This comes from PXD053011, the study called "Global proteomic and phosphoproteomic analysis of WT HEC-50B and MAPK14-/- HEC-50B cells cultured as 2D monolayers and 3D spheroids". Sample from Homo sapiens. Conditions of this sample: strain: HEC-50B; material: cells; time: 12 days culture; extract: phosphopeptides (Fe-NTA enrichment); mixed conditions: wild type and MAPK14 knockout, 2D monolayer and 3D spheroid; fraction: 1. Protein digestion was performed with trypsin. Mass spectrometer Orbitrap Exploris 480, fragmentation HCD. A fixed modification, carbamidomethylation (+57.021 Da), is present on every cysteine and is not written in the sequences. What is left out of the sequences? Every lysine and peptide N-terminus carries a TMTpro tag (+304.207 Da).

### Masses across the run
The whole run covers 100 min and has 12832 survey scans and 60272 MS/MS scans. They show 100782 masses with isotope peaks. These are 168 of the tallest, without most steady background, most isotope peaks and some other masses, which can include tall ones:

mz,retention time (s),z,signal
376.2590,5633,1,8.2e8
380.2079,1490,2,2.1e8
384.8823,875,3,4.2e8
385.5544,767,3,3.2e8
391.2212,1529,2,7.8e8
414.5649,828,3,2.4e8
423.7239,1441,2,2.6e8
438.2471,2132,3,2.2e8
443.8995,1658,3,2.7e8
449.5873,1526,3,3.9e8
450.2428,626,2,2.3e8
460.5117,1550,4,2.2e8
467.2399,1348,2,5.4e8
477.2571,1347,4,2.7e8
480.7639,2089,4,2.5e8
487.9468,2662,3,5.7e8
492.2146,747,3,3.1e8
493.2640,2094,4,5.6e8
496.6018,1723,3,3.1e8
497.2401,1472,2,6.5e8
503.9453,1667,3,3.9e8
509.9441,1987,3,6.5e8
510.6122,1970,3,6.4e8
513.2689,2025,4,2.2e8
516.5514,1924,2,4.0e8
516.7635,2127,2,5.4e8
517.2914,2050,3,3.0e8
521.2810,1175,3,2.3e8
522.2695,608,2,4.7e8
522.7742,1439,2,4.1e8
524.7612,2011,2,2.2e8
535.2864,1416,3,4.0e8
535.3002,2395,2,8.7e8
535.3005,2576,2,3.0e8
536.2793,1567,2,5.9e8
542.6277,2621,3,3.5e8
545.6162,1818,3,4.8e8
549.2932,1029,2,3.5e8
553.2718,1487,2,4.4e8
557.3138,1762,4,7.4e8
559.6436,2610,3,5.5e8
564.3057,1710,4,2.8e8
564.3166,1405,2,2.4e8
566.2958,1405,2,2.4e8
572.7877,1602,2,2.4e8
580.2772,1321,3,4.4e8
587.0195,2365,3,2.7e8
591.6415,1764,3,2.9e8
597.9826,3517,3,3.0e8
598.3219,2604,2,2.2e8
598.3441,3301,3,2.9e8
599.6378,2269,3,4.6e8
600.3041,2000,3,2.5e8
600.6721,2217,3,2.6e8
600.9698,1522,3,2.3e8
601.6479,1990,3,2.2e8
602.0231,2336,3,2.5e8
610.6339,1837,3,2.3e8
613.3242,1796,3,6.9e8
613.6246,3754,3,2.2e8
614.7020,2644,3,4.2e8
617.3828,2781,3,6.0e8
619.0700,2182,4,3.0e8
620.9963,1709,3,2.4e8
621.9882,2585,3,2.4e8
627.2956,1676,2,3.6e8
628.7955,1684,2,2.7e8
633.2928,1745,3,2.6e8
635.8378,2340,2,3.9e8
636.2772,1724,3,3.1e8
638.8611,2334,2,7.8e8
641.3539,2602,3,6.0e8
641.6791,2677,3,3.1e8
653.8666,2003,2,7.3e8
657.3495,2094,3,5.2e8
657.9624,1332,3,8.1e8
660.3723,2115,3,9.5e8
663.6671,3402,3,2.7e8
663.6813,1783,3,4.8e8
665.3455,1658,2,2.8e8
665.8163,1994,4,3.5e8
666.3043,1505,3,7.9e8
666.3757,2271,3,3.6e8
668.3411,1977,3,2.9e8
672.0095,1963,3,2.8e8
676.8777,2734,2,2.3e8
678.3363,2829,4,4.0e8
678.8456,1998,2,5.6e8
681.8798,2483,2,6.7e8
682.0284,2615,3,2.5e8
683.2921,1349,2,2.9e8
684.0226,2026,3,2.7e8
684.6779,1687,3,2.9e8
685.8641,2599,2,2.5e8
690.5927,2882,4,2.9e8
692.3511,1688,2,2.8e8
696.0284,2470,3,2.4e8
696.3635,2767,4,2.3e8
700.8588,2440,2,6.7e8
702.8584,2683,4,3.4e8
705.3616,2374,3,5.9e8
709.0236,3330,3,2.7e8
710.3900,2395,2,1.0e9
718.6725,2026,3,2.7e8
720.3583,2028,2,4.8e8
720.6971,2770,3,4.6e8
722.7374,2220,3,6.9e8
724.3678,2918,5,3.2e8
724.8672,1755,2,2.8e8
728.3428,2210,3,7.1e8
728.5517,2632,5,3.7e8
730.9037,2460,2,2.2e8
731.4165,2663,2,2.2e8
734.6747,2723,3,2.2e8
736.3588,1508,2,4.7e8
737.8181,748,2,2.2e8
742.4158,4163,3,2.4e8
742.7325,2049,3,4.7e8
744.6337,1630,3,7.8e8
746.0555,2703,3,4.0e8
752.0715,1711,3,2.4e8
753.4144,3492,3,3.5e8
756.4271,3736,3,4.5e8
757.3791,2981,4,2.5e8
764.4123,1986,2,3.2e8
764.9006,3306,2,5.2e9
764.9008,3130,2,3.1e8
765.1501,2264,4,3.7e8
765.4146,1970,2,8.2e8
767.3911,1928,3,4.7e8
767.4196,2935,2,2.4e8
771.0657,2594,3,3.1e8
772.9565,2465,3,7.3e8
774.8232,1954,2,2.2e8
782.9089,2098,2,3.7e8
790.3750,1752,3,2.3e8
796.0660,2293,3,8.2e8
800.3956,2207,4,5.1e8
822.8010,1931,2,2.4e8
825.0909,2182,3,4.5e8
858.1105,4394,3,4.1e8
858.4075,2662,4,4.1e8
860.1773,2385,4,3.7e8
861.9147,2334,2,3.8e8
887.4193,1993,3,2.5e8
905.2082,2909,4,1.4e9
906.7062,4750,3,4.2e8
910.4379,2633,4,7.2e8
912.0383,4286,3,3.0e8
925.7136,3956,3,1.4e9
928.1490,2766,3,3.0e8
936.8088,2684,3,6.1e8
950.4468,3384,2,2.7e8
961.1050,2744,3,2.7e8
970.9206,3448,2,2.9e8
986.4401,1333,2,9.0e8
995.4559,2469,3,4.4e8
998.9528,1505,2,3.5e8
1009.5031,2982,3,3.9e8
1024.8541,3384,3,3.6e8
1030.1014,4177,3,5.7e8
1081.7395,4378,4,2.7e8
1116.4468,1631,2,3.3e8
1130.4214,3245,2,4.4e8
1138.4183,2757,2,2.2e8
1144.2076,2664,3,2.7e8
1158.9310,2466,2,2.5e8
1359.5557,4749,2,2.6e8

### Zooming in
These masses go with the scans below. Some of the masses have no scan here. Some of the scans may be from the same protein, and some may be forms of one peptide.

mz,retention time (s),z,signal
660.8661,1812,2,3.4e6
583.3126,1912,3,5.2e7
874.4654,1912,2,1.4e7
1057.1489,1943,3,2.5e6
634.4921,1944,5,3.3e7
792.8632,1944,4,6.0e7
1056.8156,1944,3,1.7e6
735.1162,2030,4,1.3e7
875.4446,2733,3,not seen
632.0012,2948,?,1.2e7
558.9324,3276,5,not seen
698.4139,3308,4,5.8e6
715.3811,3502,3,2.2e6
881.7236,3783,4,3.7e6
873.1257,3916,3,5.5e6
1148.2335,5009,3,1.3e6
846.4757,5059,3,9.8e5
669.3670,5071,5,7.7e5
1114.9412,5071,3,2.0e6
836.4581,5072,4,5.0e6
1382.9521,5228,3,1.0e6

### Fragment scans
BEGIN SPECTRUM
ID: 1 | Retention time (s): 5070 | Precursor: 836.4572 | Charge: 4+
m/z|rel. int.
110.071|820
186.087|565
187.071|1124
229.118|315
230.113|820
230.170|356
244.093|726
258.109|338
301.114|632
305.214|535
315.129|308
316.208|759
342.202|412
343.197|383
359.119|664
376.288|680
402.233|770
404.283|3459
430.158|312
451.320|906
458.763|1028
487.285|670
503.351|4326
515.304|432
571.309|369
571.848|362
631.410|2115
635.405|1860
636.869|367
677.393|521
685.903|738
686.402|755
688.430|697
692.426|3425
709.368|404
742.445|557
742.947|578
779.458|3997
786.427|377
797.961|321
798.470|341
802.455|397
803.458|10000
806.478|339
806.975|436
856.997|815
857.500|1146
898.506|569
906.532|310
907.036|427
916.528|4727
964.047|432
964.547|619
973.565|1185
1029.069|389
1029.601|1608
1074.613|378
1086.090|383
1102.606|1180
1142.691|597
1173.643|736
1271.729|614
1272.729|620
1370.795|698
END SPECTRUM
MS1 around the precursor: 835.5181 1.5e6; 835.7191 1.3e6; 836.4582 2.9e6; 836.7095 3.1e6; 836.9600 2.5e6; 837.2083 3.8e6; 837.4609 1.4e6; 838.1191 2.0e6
Ranked matches:
- VVQGDIGEANEDVTQIVEILHSGPSK [confident, 99%]
Fragment assignments: 803.458 -> b5; 503.351 -> b2; 779.458 -> y5; 404.283 -> b1; 692.426 -> y4; 631.410 -> b3; 635.405 -> y3; 1029.601 -> y7; 973.565 -> b7; 1102.606 -> b8; 857.500 -> y13²⁺ 13C; 187.071 -> internal GE; 458.763 -> y6²⁺; 451.320 -> y1; 110.071 -> imm H; 230.113 -> internal TQ; 856.997 -> y13²⁺; 686.402 -> y10²⁺ 13C; 685.903 -> y10²⁺; 1173.643 -> b9; 244.093 -> internal NE; 1370.795 -> y10; 688.430 -> b4; 376.288 -> a1; 359.119 -> internal NED; 301.114 -> internal QGD; 1272.729 -> y9 13C; 964.547 -> y15²⁺ 13C; 1271.729 -> y9; 1142.691 -> y8; 742.947 -> y11²⁺ 13C; 898.506 -> y6-H2O; 186.087 -> internal QG; 742.445 -> y11²⁺; 305.214 -> cleaved tag; 677.393 -> y10-NH3²⁺; 806.975 -> y12²⁺ 13C; 515.304 -> y7²⁺; 964.047 -> y15²⁺; 907.036 -> y14²⁺ 13C; 342.202 -> internal IVE; 343.197 -> internal TQI; 1074.613 -> a8; 786.427 -> b5-NH3; 571.848 -> y8²⁺; 798.470 -> y12-NH3²⁺ 13C; 806.478 -> y12²⁺; 258.109 -> internal GEA; 797.961 -> y12-NH3²⁺; 229.118 -> internal DI; 430.158 -> internal ANED; 906.532 -> y14²⁺; 315.129 -> internal EAN

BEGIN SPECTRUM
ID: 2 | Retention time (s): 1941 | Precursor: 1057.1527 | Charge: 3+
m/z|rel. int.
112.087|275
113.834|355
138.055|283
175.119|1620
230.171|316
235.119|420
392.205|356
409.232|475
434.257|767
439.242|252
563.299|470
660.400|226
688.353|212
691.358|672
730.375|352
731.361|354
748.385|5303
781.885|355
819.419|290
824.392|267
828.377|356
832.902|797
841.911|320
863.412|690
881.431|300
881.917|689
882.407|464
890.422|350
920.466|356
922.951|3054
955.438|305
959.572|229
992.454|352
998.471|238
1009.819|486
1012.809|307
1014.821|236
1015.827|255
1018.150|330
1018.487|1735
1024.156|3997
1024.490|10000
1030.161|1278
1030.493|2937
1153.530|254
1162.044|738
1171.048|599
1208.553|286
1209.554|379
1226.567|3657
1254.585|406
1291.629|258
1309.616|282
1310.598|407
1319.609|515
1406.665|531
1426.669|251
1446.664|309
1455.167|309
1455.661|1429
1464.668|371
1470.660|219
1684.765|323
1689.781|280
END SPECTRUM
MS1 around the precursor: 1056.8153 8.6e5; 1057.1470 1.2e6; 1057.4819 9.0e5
Ranked matches:
- EEGAQTLEEDRAQT[Phospho]PHEDGGPQPHR with an M+1 precursor [confident, 99%]
Fragment assignments: 1024.490 -> precursor-H3PO4³⁺ 13C; 748.385 -> y7; 1024.156 -> precursor-H3PO4³⁺; 1226.567 -> y11; 922.951 -> b14-H3PO4²⁺; 175.119 -> y1; 832.902 -> y15-H3PO4²⁺; 434.257 -> b1; 1162.044 -> b18-H3PO4²⁺; 863.412 -> y8; 691.358 -> b4; 1406.665 -> b10; 409.232 -> y3; 563.299 -> b2; 235.119 -> internal PH; 1254.585 -> y23-H3PO4²⁺; 1209.554 -> y11-H2O 13C; 920.466 -> b6; 392.205 -> y3-NH3; 781.885 -> b11²⁺; 731.361 -> y7-NH3; 992.454 -> y9; 890.422 -> y16-H3PO4²⁺; 881.431 -> b13²⁺; 819.419 -> b5; 1208.553 -> y11-H2O; 112.087 -> imm R-NH3; 1291.629 -> b9

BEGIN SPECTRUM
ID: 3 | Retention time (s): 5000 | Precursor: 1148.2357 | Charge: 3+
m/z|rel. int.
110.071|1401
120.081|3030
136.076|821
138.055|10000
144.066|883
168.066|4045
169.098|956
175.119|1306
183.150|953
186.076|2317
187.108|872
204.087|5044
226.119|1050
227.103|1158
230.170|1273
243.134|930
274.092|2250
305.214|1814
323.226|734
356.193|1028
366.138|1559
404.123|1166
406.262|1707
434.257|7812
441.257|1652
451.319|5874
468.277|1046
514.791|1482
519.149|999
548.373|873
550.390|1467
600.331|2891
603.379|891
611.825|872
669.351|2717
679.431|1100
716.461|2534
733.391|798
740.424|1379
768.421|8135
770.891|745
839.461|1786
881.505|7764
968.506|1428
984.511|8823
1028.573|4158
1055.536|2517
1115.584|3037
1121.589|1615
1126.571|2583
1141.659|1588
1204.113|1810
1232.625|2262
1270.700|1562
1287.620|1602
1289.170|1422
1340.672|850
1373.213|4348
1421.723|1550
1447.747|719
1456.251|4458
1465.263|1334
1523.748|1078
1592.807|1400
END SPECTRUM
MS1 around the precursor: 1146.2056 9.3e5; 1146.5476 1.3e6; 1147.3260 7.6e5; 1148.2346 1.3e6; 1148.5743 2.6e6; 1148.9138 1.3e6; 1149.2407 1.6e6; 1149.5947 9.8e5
Ranked matches:
- EPS[Phospho]PALGPNLDGSGLLPRPIFYCSFPTR [fairly confident, 90%]
Fragment assignments: 984.511 -> y17²⁺; 768.421 -> b5-H3PO4; 434.257 -> b1; 881.505 -> b6-H3PO4; 1456.251 -> y27-H3PO4²⁺; 1373.213 -> y25²⁺; 1115.584 -> precursor-H3PO4³⁺; 120.081 -> imm F; 600.331 -> b3-H3PO4; 1232.625 -> y22²⁺; 305.214 -> cleaved tag; 1204.113 -> y21²⁺; 406.262 -> a1; 1287.620 -> y10; 1289.170 -> y23²⁺; 175.119 -> y1; 1523.748 -> y12-NH3; 356.193 -> y3-NH3; 169.098 -> internal PA; 136.076 -> imm Y; 770.891 -> y12²⁺
Looks chimeric with: YSNVIFLEVDVDDCQDVASECEVK [z=3] - 451.319 -> y1; 550.390 -> y2; 669.351 -> b3; 679.431 -> y3; 839.461 -> y4; 968.506 -> y5; 1028.573 -> b6; 1055.536 -> y6; 1126.571 -> y7; 1141.659 -> b7; 1270.700 -> b8; 1340.672 -> y9

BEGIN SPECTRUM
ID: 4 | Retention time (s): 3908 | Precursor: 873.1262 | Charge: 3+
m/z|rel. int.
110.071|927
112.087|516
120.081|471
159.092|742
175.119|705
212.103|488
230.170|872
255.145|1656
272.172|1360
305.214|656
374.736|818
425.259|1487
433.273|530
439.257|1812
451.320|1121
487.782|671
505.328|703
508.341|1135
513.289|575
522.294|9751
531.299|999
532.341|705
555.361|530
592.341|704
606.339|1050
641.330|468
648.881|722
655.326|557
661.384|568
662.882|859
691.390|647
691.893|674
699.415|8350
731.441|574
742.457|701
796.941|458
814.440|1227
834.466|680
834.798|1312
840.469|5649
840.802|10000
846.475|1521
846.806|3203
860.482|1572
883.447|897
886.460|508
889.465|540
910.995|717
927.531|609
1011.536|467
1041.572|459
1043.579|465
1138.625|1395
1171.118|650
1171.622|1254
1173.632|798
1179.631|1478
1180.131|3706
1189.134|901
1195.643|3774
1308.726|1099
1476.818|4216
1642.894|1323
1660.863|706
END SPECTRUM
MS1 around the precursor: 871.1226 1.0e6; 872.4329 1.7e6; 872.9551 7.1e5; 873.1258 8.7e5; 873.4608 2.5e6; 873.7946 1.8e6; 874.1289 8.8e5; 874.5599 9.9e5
Ranked matches:
- SISREPS[Phospho]PALGPNLDGSGLLPR [confident, 99%]
Fragment assignments: 840.802 -> precursor-H3PO4³⁺ 13C; 522.294 -> b7-H3PO4²⁺; 699.415 -> y7; 840.469 -> precursor-H3PO4³⁺; 1476.818 -> y15; 1195.643 -> y12; 439.257 -> b5²⁺; 255.145 -> y2-NH3; 860.482 -> b5-NH3; 1138.625 -> y11; 272.172 -> y2; 1642.894 -> y17-H3PO4; 814.440 -> y8; 1308.726 -> y13; 606.339 -> b9-H3PO4²⁺; 662.882 -> b10-H3PO4²⁺; 374.736 -> b4²⁺; 910.995 -> b15-H3PO4²⁺; 175.119 -> y1; 505.328 -> b2; 691.893 -> b11-H3PO4²⁺ 13C; 487.782 -> b6²⁺; 305.214 -> cleaved tag; 691.390 -> b11-H3PO4²⁺; 927.531 -> y9; 731.441 -> b4-NH3; 655.326 -> b9²⁺; 555.361 -> y5; 112.087 -> imm R-NH3; 212.103 -> internal PN; 1011.536 -> b18-H3PO4²⁺; 1043.579 -> b7-H3PO4; 1041.572 -> y10; 796.941 -> b13-H3PO4²⁺

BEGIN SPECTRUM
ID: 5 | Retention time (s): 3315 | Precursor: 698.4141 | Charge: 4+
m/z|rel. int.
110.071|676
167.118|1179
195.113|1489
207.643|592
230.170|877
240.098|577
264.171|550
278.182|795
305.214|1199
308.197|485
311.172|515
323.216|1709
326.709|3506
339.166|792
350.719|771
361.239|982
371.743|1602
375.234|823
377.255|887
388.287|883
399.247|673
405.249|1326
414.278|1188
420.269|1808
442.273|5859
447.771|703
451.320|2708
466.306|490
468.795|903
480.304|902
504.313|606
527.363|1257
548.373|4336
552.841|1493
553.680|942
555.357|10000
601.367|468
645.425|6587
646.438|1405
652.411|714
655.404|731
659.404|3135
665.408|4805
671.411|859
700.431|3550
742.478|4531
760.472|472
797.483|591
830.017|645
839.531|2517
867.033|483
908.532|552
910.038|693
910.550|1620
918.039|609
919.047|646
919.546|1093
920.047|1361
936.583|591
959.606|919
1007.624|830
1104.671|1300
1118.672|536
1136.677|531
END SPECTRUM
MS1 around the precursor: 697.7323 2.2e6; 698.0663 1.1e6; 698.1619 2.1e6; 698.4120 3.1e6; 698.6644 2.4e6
Ranked matches:
- HLPPPLPSKT[Phospho]PPPPPPK with an M+1 precursor [tentative, 55%]
- HLPPPLPS[Phospho]KTPPPPPPK with an M+1 precursor [tentative, 45%]
Fragment assignments, taking the likeliest candidate: 555.357 -> b2; 645.425 -> y3; 442.273 -> b1; 742.478 -> y4; 548.373 -> y2; 326.709 -> b3²⁺; 451.320 -> y1; 839.531 -> y5; 420.269 -> y5²⁺; 323.216 -> y3²⁺; 371.743 -> y4²⁺; 195.113 -> internal PP; 405.249 -> internal LPPP; 527.363 -> a2; 305.214 -> cleaved tag; 414.278 -> a1; 167.118 -> internal PP-CO; 959.606 -> b6; 468.795 -> y6²⁺; 480.304 -> b6²⁺; 375.234 -> b4²⁺; 278.182 -> b2²⁺; 652.411 -> b3; 110.071 -> imm H; 830.017 -> b10-H3PO4²⁺; 936.583 -> y6; 308.197 -> internal LPP; 867.033 -> y11-H3PO4²⁺

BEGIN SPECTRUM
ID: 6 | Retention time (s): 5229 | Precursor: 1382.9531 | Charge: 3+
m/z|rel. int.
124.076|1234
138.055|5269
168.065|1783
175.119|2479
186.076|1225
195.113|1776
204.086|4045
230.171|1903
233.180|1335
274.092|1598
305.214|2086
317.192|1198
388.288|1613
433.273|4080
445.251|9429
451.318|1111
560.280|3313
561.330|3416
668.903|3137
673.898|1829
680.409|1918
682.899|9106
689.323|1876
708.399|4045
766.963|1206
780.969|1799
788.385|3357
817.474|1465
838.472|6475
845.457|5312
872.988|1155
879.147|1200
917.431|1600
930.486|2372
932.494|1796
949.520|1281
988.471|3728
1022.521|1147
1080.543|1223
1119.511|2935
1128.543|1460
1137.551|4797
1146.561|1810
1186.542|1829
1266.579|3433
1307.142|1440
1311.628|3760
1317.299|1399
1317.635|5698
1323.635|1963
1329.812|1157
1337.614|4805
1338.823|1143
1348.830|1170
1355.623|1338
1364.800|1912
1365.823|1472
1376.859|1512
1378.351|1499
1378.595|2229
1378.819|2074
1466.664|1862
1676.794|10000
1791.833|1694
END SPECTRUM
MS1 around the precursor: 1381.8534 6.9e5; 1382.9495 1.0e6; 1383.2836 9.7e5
Ranked matches:
- QQFHSKPVDS[Phospho]DS[Phospho]DDDPLEAFMAEVEDQAAR with an M+1 precursor [confident, 99%]
Fragment assignments: 1676.794 -> y15; 445.251 -> y4; 682.899 -> b6²⁺; 838.472 -> b9²⁺; 845.457 -> b4; 1337.614 -> y12; 433.273 -> b1; 708.399 -> b3; 988.471 -> y9; 1266.579 -> y11; 561.330 -> b2; 788.385 -> y7; 560.280 -> y5; 1119.511 -> y10; 175.119 -> y1; 930.486 -> b11-H3PO4²⁺; 305.214 -> cleaved tag; 680.409 -> a3; 1364.800 -> b6; 689.323 -> y6; 1466.664 -> y13; 673.898 -> b6-H2O²⁺; 1186.542 -> b15-H3PO4²⁺; 780.969 -> b8²⁺; 932.494 -> b5; 1791.833 -> y16; 917.431 -> y8; 317.192 -> y3; 872.988 -> b10-H3PO4²⁺

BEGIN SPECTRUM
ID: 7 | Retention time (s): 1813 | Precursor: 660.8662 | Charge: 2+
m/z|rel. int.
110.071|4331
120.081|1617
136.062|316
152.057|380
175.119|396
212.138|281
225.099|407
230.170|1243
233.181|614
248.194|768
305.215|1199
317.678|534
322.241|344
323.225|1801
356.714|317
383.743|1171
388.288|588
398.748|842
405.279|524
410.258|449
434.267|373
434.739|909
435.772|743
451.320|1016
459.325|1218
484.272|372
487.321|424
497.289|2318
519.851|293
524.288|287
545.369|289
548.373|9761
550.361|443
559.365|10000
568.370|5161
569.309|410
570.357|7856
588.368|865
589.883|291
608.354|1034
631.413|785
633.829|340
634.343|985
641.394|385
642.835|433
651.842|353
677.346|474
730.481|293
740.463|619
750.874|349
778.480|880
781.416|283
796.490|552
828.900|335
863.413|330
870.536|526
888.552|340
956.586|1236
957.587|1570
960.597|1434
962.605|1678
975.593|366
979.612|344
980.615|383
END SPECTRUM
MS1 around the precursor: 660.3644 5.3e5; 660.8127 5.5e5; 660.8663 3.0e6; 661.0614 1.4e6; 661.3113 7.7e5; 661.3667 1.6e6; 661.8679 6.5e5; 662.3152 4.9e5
Ranked matches: unidentified

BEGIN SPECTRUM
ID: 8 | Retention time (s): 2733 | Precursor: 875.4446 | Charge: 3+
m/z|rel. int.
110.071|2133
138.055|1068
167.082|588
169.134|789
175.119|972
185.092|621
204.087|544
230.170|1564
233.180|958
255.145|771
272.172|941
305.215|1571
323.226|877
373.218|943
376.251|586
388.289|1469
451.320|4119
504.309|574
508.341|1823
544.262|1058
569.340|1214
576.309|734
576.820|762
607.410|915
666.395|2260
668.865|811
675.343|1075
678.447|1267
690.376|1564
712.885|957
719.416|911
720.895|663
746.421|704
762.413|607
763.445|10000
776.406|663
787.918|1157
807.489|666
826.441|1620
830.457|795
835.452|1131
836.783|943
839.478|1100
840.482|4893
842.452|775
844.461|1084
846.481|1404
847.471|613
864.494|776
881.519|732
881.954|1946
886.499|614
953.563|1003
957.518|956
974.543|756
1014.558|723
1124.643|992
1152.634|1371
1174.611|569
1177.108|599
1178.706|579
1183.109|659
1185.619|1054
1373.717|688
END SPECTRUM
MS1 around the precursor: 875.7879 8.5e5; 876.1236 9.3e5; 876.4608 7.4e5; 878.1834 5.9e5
Ranked matches:
- RFSVSPSSPSSQQT[Phospho]PPPVTPR with an M+1 precursor [confident, 98%]
Fragment assignments: 763.445 -> y7; 666.395 -> y6; 881.954 -> b14-H3PO4²⁺; 305.215 -> cleaved tag; 846.481 -> y8-H3PO4; 1152.634 -> b8; 569.340 -> y5; 1124.643 -> a8; 175.119 -> y1; 373.218 -> y3; 272.172 -> y2; 668.865 -> b10²⁺; 864.494 -> b5-NH3; 842.452 -> precursor-H3PO4³⁺; 255.145 -> y2-NH3; 576.820 -> b8²⁺; 974.543 -> y9-H3PO4; 881.519 -> b5; 746.421 -> y7-NH3; 1373.717 -> y13-H3PO4; 776.406 -> b12²⁺

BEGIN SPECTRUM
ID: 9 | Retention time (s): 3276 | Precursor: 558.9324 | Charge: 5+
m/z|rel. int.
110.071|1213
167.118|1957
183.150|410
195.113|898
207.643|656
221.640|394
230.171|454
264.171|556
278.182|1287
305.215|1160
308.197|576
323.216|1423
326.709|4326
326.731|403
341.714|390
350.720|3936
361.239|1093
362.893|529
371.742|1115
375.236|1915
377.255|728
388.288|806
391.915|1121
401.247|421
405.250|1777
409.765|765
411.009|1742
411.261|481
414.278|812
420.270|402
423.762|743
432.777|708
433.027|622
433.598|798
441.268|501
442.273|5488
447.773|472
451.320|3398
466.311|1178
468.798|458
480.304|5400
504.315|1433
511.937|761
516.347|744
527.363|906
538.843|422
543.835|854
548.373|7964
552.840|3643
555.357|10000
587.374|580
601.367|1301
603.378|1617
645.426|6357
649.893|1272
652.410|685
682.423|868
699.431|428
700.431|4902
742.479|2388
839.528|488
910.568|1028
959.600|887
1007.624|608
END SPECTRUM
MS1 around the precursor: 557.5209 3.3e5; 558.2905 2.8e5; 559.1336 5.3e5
Ranked matches:
- HLPPPLPSKT[Phospho]PPPPPPK with an M+1 precursor [leaning, 65%]
- HLPPPLPS[Phospho]KTPPPPPPK with an M+1 precursor [doubtful, 30%]
Fragment assignments, taking the likeliest candidate: 555.357 -> b2; 548.373 -> y2; 645.426 -> y3; 442.273 -> b1; 480.304 -> b6²⁺; 326.709 -> b3²⁺; 451.320 -> y1; 742.479 -> y4; 167.118 -> internal PP-CO; 375.236 -> b4²⁺; 405.250 -> internal LPPP; 323.216 -> y3²⁺; 278.182 -> b2²⁺; 110.071 -> imm H; 305.215 -> cleaved tag; 371.742 -> y4²⁺; 527.363 -> a2; 195.113 -> internal PP; 959.600 -> b6; 414.278 -> a1; 423.762 -> b5²⁺; 652.410 -> b3; 308.197 -> internal LPP; 839.528 -> y5; 468.798 -> y6²⁺; 420.270 -> y5²⁺; 221.640 -> b1²⁺

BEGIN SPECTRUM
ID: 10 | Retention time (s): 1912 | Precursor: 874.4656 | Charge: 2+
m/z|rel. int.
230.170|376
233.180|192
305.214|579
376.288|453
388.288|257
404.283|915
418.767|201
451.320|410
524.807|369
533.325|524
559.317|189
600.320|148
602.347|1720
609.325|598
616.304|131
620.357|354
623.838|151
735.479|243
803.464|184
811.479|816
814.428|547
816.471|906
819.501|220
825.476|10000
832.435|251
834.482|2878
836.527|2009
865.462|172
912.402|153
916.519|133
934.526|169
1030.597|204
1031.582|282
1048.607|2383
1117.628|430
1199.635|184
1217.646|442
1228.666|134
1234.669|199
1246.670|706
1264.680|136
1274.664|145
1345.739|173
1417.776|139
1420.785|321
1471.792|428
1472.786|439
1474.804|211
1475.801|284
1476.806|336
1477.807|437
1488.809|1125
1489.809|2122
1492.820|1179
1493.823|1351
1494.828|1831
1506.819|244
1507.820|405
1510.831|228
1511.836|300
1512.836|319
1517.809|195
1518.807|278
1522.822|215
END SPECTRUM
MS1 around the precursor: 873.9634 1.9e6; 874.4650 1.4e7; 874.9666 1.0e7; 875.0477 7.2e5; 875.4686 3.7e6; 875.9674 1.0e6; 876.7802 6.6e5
Ranked matches:
- VES[Phospho]PDTQRK [confident, 99%]
Fragment assignments: 825.476 -> precursor-H3PO4²⁺; 1048.607 -> y6; 836.527 -> y4; 602.347 -> b3-H3PO4; 404.283 -> b1; 1246.670 -> y8-H3PO4; 305.214 -> cleaved tag; 814.428 -> b5-H3PO4; 533.325 -> b2; 376.288 -> a1; 1117.628 -> y7-H3PO4; 451.320 -> y1; 524.807 -> y6²⁺; 1031.582 -> y6-NH3; 735.479 -> y3; 819.501 -> y4-NH3; 1030.597 -> y6-H2O; 418.767 -> y4²⁺; 559.317 -> y7-H3PO4²⁺; 1199.635 -> b8-H3PO4; 865.462 -> precursor-H2O²⁺; 934.526 -> y5-NH3; 912.402 -> b5; 623.838 -> y8-H3PO4²⁺; 600.320 -> b8-H3PO4²⁺

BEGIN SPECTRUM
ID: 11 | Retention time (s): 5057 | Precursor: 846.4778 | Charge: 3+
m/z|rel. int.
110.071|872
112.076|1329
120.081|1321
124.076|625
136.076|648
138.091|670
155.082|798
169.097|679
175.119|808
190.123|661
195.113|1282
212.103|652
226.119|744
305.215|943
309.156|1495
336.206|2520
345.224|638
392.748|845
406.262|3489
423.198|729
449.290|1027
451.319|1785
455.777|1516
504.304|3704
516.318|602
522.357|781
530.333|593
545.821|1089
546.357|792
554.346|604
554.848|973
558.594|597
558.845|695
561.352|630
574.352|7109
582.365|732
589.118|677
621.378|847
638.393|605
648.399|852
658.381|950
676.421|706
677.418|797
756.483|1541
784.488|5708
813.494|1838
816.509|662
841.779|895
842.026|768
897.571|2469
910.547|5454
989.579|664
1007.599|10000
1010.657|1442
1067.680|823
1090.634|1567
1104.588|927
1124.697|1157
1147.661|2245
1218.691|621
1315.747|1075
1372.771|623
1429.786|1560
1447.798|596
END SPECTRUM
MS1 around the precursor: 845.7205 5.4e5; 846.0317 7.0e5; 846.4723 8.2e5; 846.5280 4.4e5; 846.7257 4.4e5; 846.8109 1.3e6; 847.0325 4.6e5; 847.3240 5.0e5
Ranked matches:
- TPAPLLLGGPAGT[Phospho]PPGGGALLGLR [confident, 99%]
Fragment assignments: 1007.599 -> y11; 574.352 -> b3; 784.488 -> b5; 910.547 -> y10; 504.304 -> y11²⁺; 406.262 -> b1; 897.571 -> b6; 1147.661 -> y13-H3PO4; 813.494 -> y9; 1090.634 -> y12-H3PO4; 1429.786 -> y17-H3PO4; 455.777 -> y10²⁺; 309.156 -> internal PPGG; 1010.657 -> b7; 195.113 -> internal PP; 1124.697 -> b9; 545.821 -> y12-H3PO4²⁺; 1315.747 -> y15-H3PO4; 658.381 -> y15-H3PO4²⁺; 305.215 -> cleaved tag; 1067.680 -> b8; 175.119 -> y1; 155.082 -> internal GP; 546.357 -> a3; 226.119 -> internal GPA; 169.097 -> internal PA; 212.103 -> internal GGP; 345.224 -> y3; 1372.771 -> y16-H3PO4; 1218.691 -> y14-H3PO4

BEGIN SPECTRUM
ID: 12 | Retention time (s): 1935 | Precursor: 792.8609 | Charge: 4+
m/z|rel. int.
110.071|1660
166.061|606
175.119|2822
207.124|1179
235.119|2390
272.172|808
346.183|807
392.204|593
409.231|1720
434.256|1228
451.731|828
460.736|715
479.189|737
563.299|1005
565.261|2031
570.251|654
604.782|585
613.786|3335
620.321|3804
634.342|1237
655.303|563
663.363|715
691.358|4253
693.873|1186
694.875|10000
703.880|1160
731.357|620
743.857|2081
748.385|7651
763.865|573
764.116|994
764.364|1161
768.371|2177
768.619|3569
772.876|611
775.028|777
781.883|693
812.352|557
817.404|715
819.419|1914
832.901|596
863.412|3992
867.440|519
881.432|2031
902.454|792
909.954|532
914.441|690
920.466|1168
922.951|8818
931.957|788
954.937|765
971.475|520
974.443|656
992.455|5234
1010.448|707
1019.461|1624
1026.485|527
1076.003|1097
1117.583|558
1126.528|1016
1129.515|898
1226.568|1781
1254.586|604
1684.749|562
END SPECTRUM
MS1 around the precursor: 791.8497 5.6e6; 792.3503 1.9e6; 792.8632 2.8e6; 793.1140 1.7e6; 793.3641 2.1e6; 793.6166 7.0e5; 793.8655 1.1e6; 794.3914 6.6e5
Ranked matches:
- EEGAQTLEEDRAQT[Phospho]PHEDGGPQPHR [confident, 99%]
Fragment assignments: 922.951 -> b14-H3PO4²⁺; 748.385 -> y7; 992.455 -> y9; 691.358 -> b4; 863.412 -> y8; 620.321 -> b3; 768.619 -> precursor-H3PO4⁴⁺ 13C; 613.786 -> y11²⁺; 175.119 -> y1; 235.119 -> internal PH; 768.371 -> precursor-H3PO4⁴⁺; 565.261 -> y10²⁺; 881.432 -> b13²⁺; 819.419 -> b5; 1226.568 -> y11; 409.231 -> y3; 110.071 -> imm H; 1019.461 -> y18-H3PO4²⁺; 634.342 -> y5; 434.256 -> b1; 207.124 -> internal PH-CO; 920.466 -> b6; 1076.003 -> y19-H3PO4²⁺; 1126.528 -> y20-H3PO4²⁺; 563.299 -> b2; 1129.515 -> y10; 346.183 -> y6²⁺; 902.454 -> b6-H2O; 954.937 -> y17-H3PO4²⁺; 479.189 -> internal PHED; 663.363 -> a4; 817.404 -> b12²⁺; 781.883 -> b11²⁺; 974.443 -> y9-H2O; 731.357 -> y7-NH3; 772.876 -> b11-H2O²⁺; 1254.586 -> y23-H3PO4²⁺; 832.901 -> y15-H3PO4²⁺; 392.204 -> y3-NH3; 604.782 -> y11-H2O²⁺; 655.303 -> y12-H3PO4²⁺; 971.475 -> b15-H3PO4²⁺

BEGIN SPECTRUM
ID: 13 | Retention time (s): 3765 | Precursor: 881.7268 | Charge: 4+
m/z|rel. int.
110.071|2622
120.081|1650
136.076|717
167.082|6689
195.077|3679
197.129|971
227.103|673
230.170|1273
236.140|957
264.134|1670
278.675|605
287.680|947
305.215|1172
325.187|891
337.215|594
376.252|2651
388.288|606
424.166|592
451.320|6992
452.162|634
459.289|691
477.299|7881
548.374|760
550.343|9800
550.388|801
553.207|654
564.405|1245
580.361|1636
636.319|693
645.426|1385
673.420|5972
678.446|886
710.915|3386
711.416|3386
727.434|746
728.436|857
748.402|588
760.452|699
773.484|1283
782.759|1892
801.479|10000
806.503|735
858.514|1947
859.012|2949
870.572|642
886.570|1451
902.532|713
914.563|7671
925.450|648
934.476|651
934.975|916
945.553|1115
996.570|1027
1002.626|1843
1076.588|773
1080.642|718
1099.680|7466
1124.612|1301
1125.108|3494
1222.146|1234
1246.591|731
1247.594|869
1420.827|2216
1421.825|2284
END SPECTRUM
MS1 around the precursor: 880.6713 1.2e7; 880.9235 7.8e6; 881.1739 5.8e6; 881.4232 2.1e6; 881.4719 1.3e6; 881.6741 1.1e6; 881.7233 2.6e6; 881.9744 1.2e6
Ranked matches:
- ATPVQLPS[Phospho]PPCTSSPVVPSHPPVQQVK with an M+1 precursor [fairly confident, 95%]
Fragment assignments: 801.479 -> b5; 550.343 -> y7²⁺; 477.299 -> b2; 914.563 -> b6; 1099.680 -> y7; 451.320 -> y1; 673.420 -> b4; 1125.108 -> y18²⁺ 13C; 710.915 -> y10²⁺; 711.416 -> y10²⁺ 13C; 859.012 -> y13²⁺ 13C; 376.252 -> b1; 110.071 -> imm H; 1421.825 -> y10 13C; 1420.827 -> y10; 858.514 -> y13²⁺; 1002.626 -> y6; 886.570 -> a6; 645.426 -> a4; 1124.612 -> y18²⁺; 773.484 -> a5; 305.215 -> cleaved tag; 197.129 -> internal PV; 325.187 -> internal PVQ; 678.446 -> y3; 550.388 -> y2; 806.503 -> y4; 1080.642 -> b8-H3PO4; 760.452 -> y11²⁺; 459.289 -> b2-H2O

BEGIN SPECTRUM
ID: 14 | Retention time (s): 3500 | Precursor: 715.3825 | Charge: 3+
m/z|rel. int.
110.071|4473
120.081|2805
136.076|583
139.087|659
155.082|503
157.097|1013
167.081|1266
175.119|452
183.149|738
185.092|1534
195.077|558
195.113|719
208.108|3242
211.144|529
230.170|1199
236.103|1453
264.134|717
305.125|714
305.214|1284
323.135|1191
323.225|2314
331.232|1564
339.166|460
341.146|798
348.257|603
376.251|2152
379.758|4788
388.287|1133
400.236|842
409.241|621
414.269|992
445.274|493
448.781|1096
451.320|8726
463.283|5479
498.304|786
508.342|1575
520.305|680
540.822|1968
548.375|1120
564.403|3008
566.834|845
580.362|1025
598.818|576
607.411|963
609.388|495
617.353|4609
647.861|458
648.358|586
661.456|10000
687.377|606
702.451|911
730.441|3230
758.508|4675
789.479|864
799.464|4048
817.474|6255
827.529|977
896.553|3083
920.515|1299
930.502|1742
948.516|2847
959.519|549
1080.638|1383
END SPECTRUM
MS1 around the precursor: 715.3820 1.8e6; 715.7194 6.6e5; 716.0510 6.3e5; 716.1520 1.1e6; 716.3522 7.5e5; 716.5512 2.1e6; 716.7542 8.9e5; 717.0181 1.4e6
Ranked matches:
- ASPGLSMPSSS[Phospho]PPIK [fairly confident, 85%]
- ASPGLSMPS[Phospho]SSPPIK [doubtful, 5%]
Fragment assignments, taking the likeliest candidate: 661.456 -> y3; 451.320 -> y1; 817.474 -> b6; 463.283 -> b2; 379.758 -> y4²⁺; 758.508 -> y4; 617.353 -> b4; 799.464 -> b6-H2O; 730.441 -> b5; 564.403 -> y2; 948.516 -> b7; 376.251 -> b1; 930.502 -> b7-H2O; 331.232 -> y3²⁺; 185.092 -> internal SP; 920.515 -> a7; 305.214 -> cleaved tag; 167.081 -> internal SP-H2O; 157.097 -> internal SP-CO; 414.269 -> y5-H3PO4²⁺; 827.529 -> y5-H3PO4; 702.451 -> a5; 789.479 -> a6; 183.149 -> internal PI-CO; 195.113 -> internal PP; 348.257 -> a1; 598.818 -> y8²⁺; 211.144 -> internal PI; 155.082 -> internal PG; 445.274 -> b2-H2O

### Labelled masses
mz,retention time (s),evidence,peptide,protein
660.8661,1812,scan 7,not assigned,-
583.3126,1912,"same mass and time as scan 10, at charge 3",VES[Phospho]PDTQRK,KLF3
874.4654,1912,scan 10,VES[Phospho]PDTQRK,KLF3
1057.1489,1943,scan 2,EEGAQTLEEDRAQT[Phospho]PHEDGGPQPHR with an M+1 precursor,TRIM56
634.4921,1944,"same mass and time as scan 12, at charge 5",EEGAQTLEEDRAQT[Phospho]PHEDGGPQPHR,TRIM56
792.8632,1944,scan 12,EEGAQTLEEDRAQT[Phospho]PHEDGGPQPHR,TRIM56
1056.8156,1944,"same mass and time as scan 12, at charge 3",EEGAQTLEEDRAQT[Phospho]PHEDGGPQPHR,TRIM56
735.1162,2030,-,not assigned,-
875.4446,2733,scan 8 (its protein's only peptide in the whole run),RFSVSPSSPSSQQT[Phospho]PPPVTPR with an M+1 precursor,DOCK1 (rests on one peptide)
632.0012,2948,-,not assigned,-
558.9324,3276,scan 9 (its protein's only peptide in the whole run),HLPPPLPSKT[Phospho]PPPPPPK with an M+1 precursor (site uncertain),DOCK1 (rests on one peptide)
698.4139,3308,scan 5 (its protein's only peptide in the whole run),HLPPPLPSKT[Phospho]PPPPPPK with an M+1 precursor (site uncertain),DOCK1 (rests on one peptide)
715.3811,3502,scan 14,ASPGLSMPSSS[Phospho]PPIK (site uncertain),KLF3
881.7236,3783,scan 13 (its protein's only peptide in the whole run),ATPVQLPS[Phospho]PPCTSSPVVPSHPPVQQVK with an M+1 precursor,NCOA6 (rests on one peptide)
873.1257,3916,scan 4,SISREPS[Phospho]PALGPNLDGSGLLPR,TRIM56
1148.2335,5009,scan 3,EPS[Phospho]PALGPNLDGSGLLPRPIFYCSFPTR,TRIM56
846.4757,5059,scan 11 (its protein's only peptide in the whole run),TPAPLLLGGPAGT[Phospho]PPGGGALLGLR,DBP (rests on one peptide)
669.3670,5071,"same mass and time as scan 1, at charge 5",VVQGDIGEANEDVTQIVEILHSGPSK,DDX42
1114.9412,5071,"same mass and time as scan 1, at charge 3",VVQGDIGEANEDVTQIVEILHSGPSK,DDX42
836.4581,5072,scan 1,VVQGDIGEANEDVTQIVEILHSGPSK,DDX42
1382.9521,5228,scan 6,QQFHSKPVDS[Phospho]DS[Phospho]DDDPLEAFMAEVEDQAAR with an M+1 precursor,DDX42

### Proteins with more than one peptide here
- Scans 1 and 6: 2 peptides of ATP-dependent RNA helicase DDX42 (DDX42, Q86XP3). These scans cover residues 100-129 and 459-484 of its 938 residues.
- Scans 2, 3, 4 and 12: 3 peptides of E3 ubiquitin-protein ligase TRIM56 (TRIM56, Q9BRZ2). These scans cover residues 429-453 and 469-500 of its 755 residues.
- Scans 5, 8 and 9: 2 peptides of Dedicator of cytokinesis protein 1 (DOCK1, Q14185). These scans cover residues 1754-1774 and 1835-1851 of its 1865 residues.
- Scans 10 and 14: 2 peptides of Krueppel-like factor 3 (KLF3, P57682). These scans cover residues 91-105 and 248-256 of its 345 residues.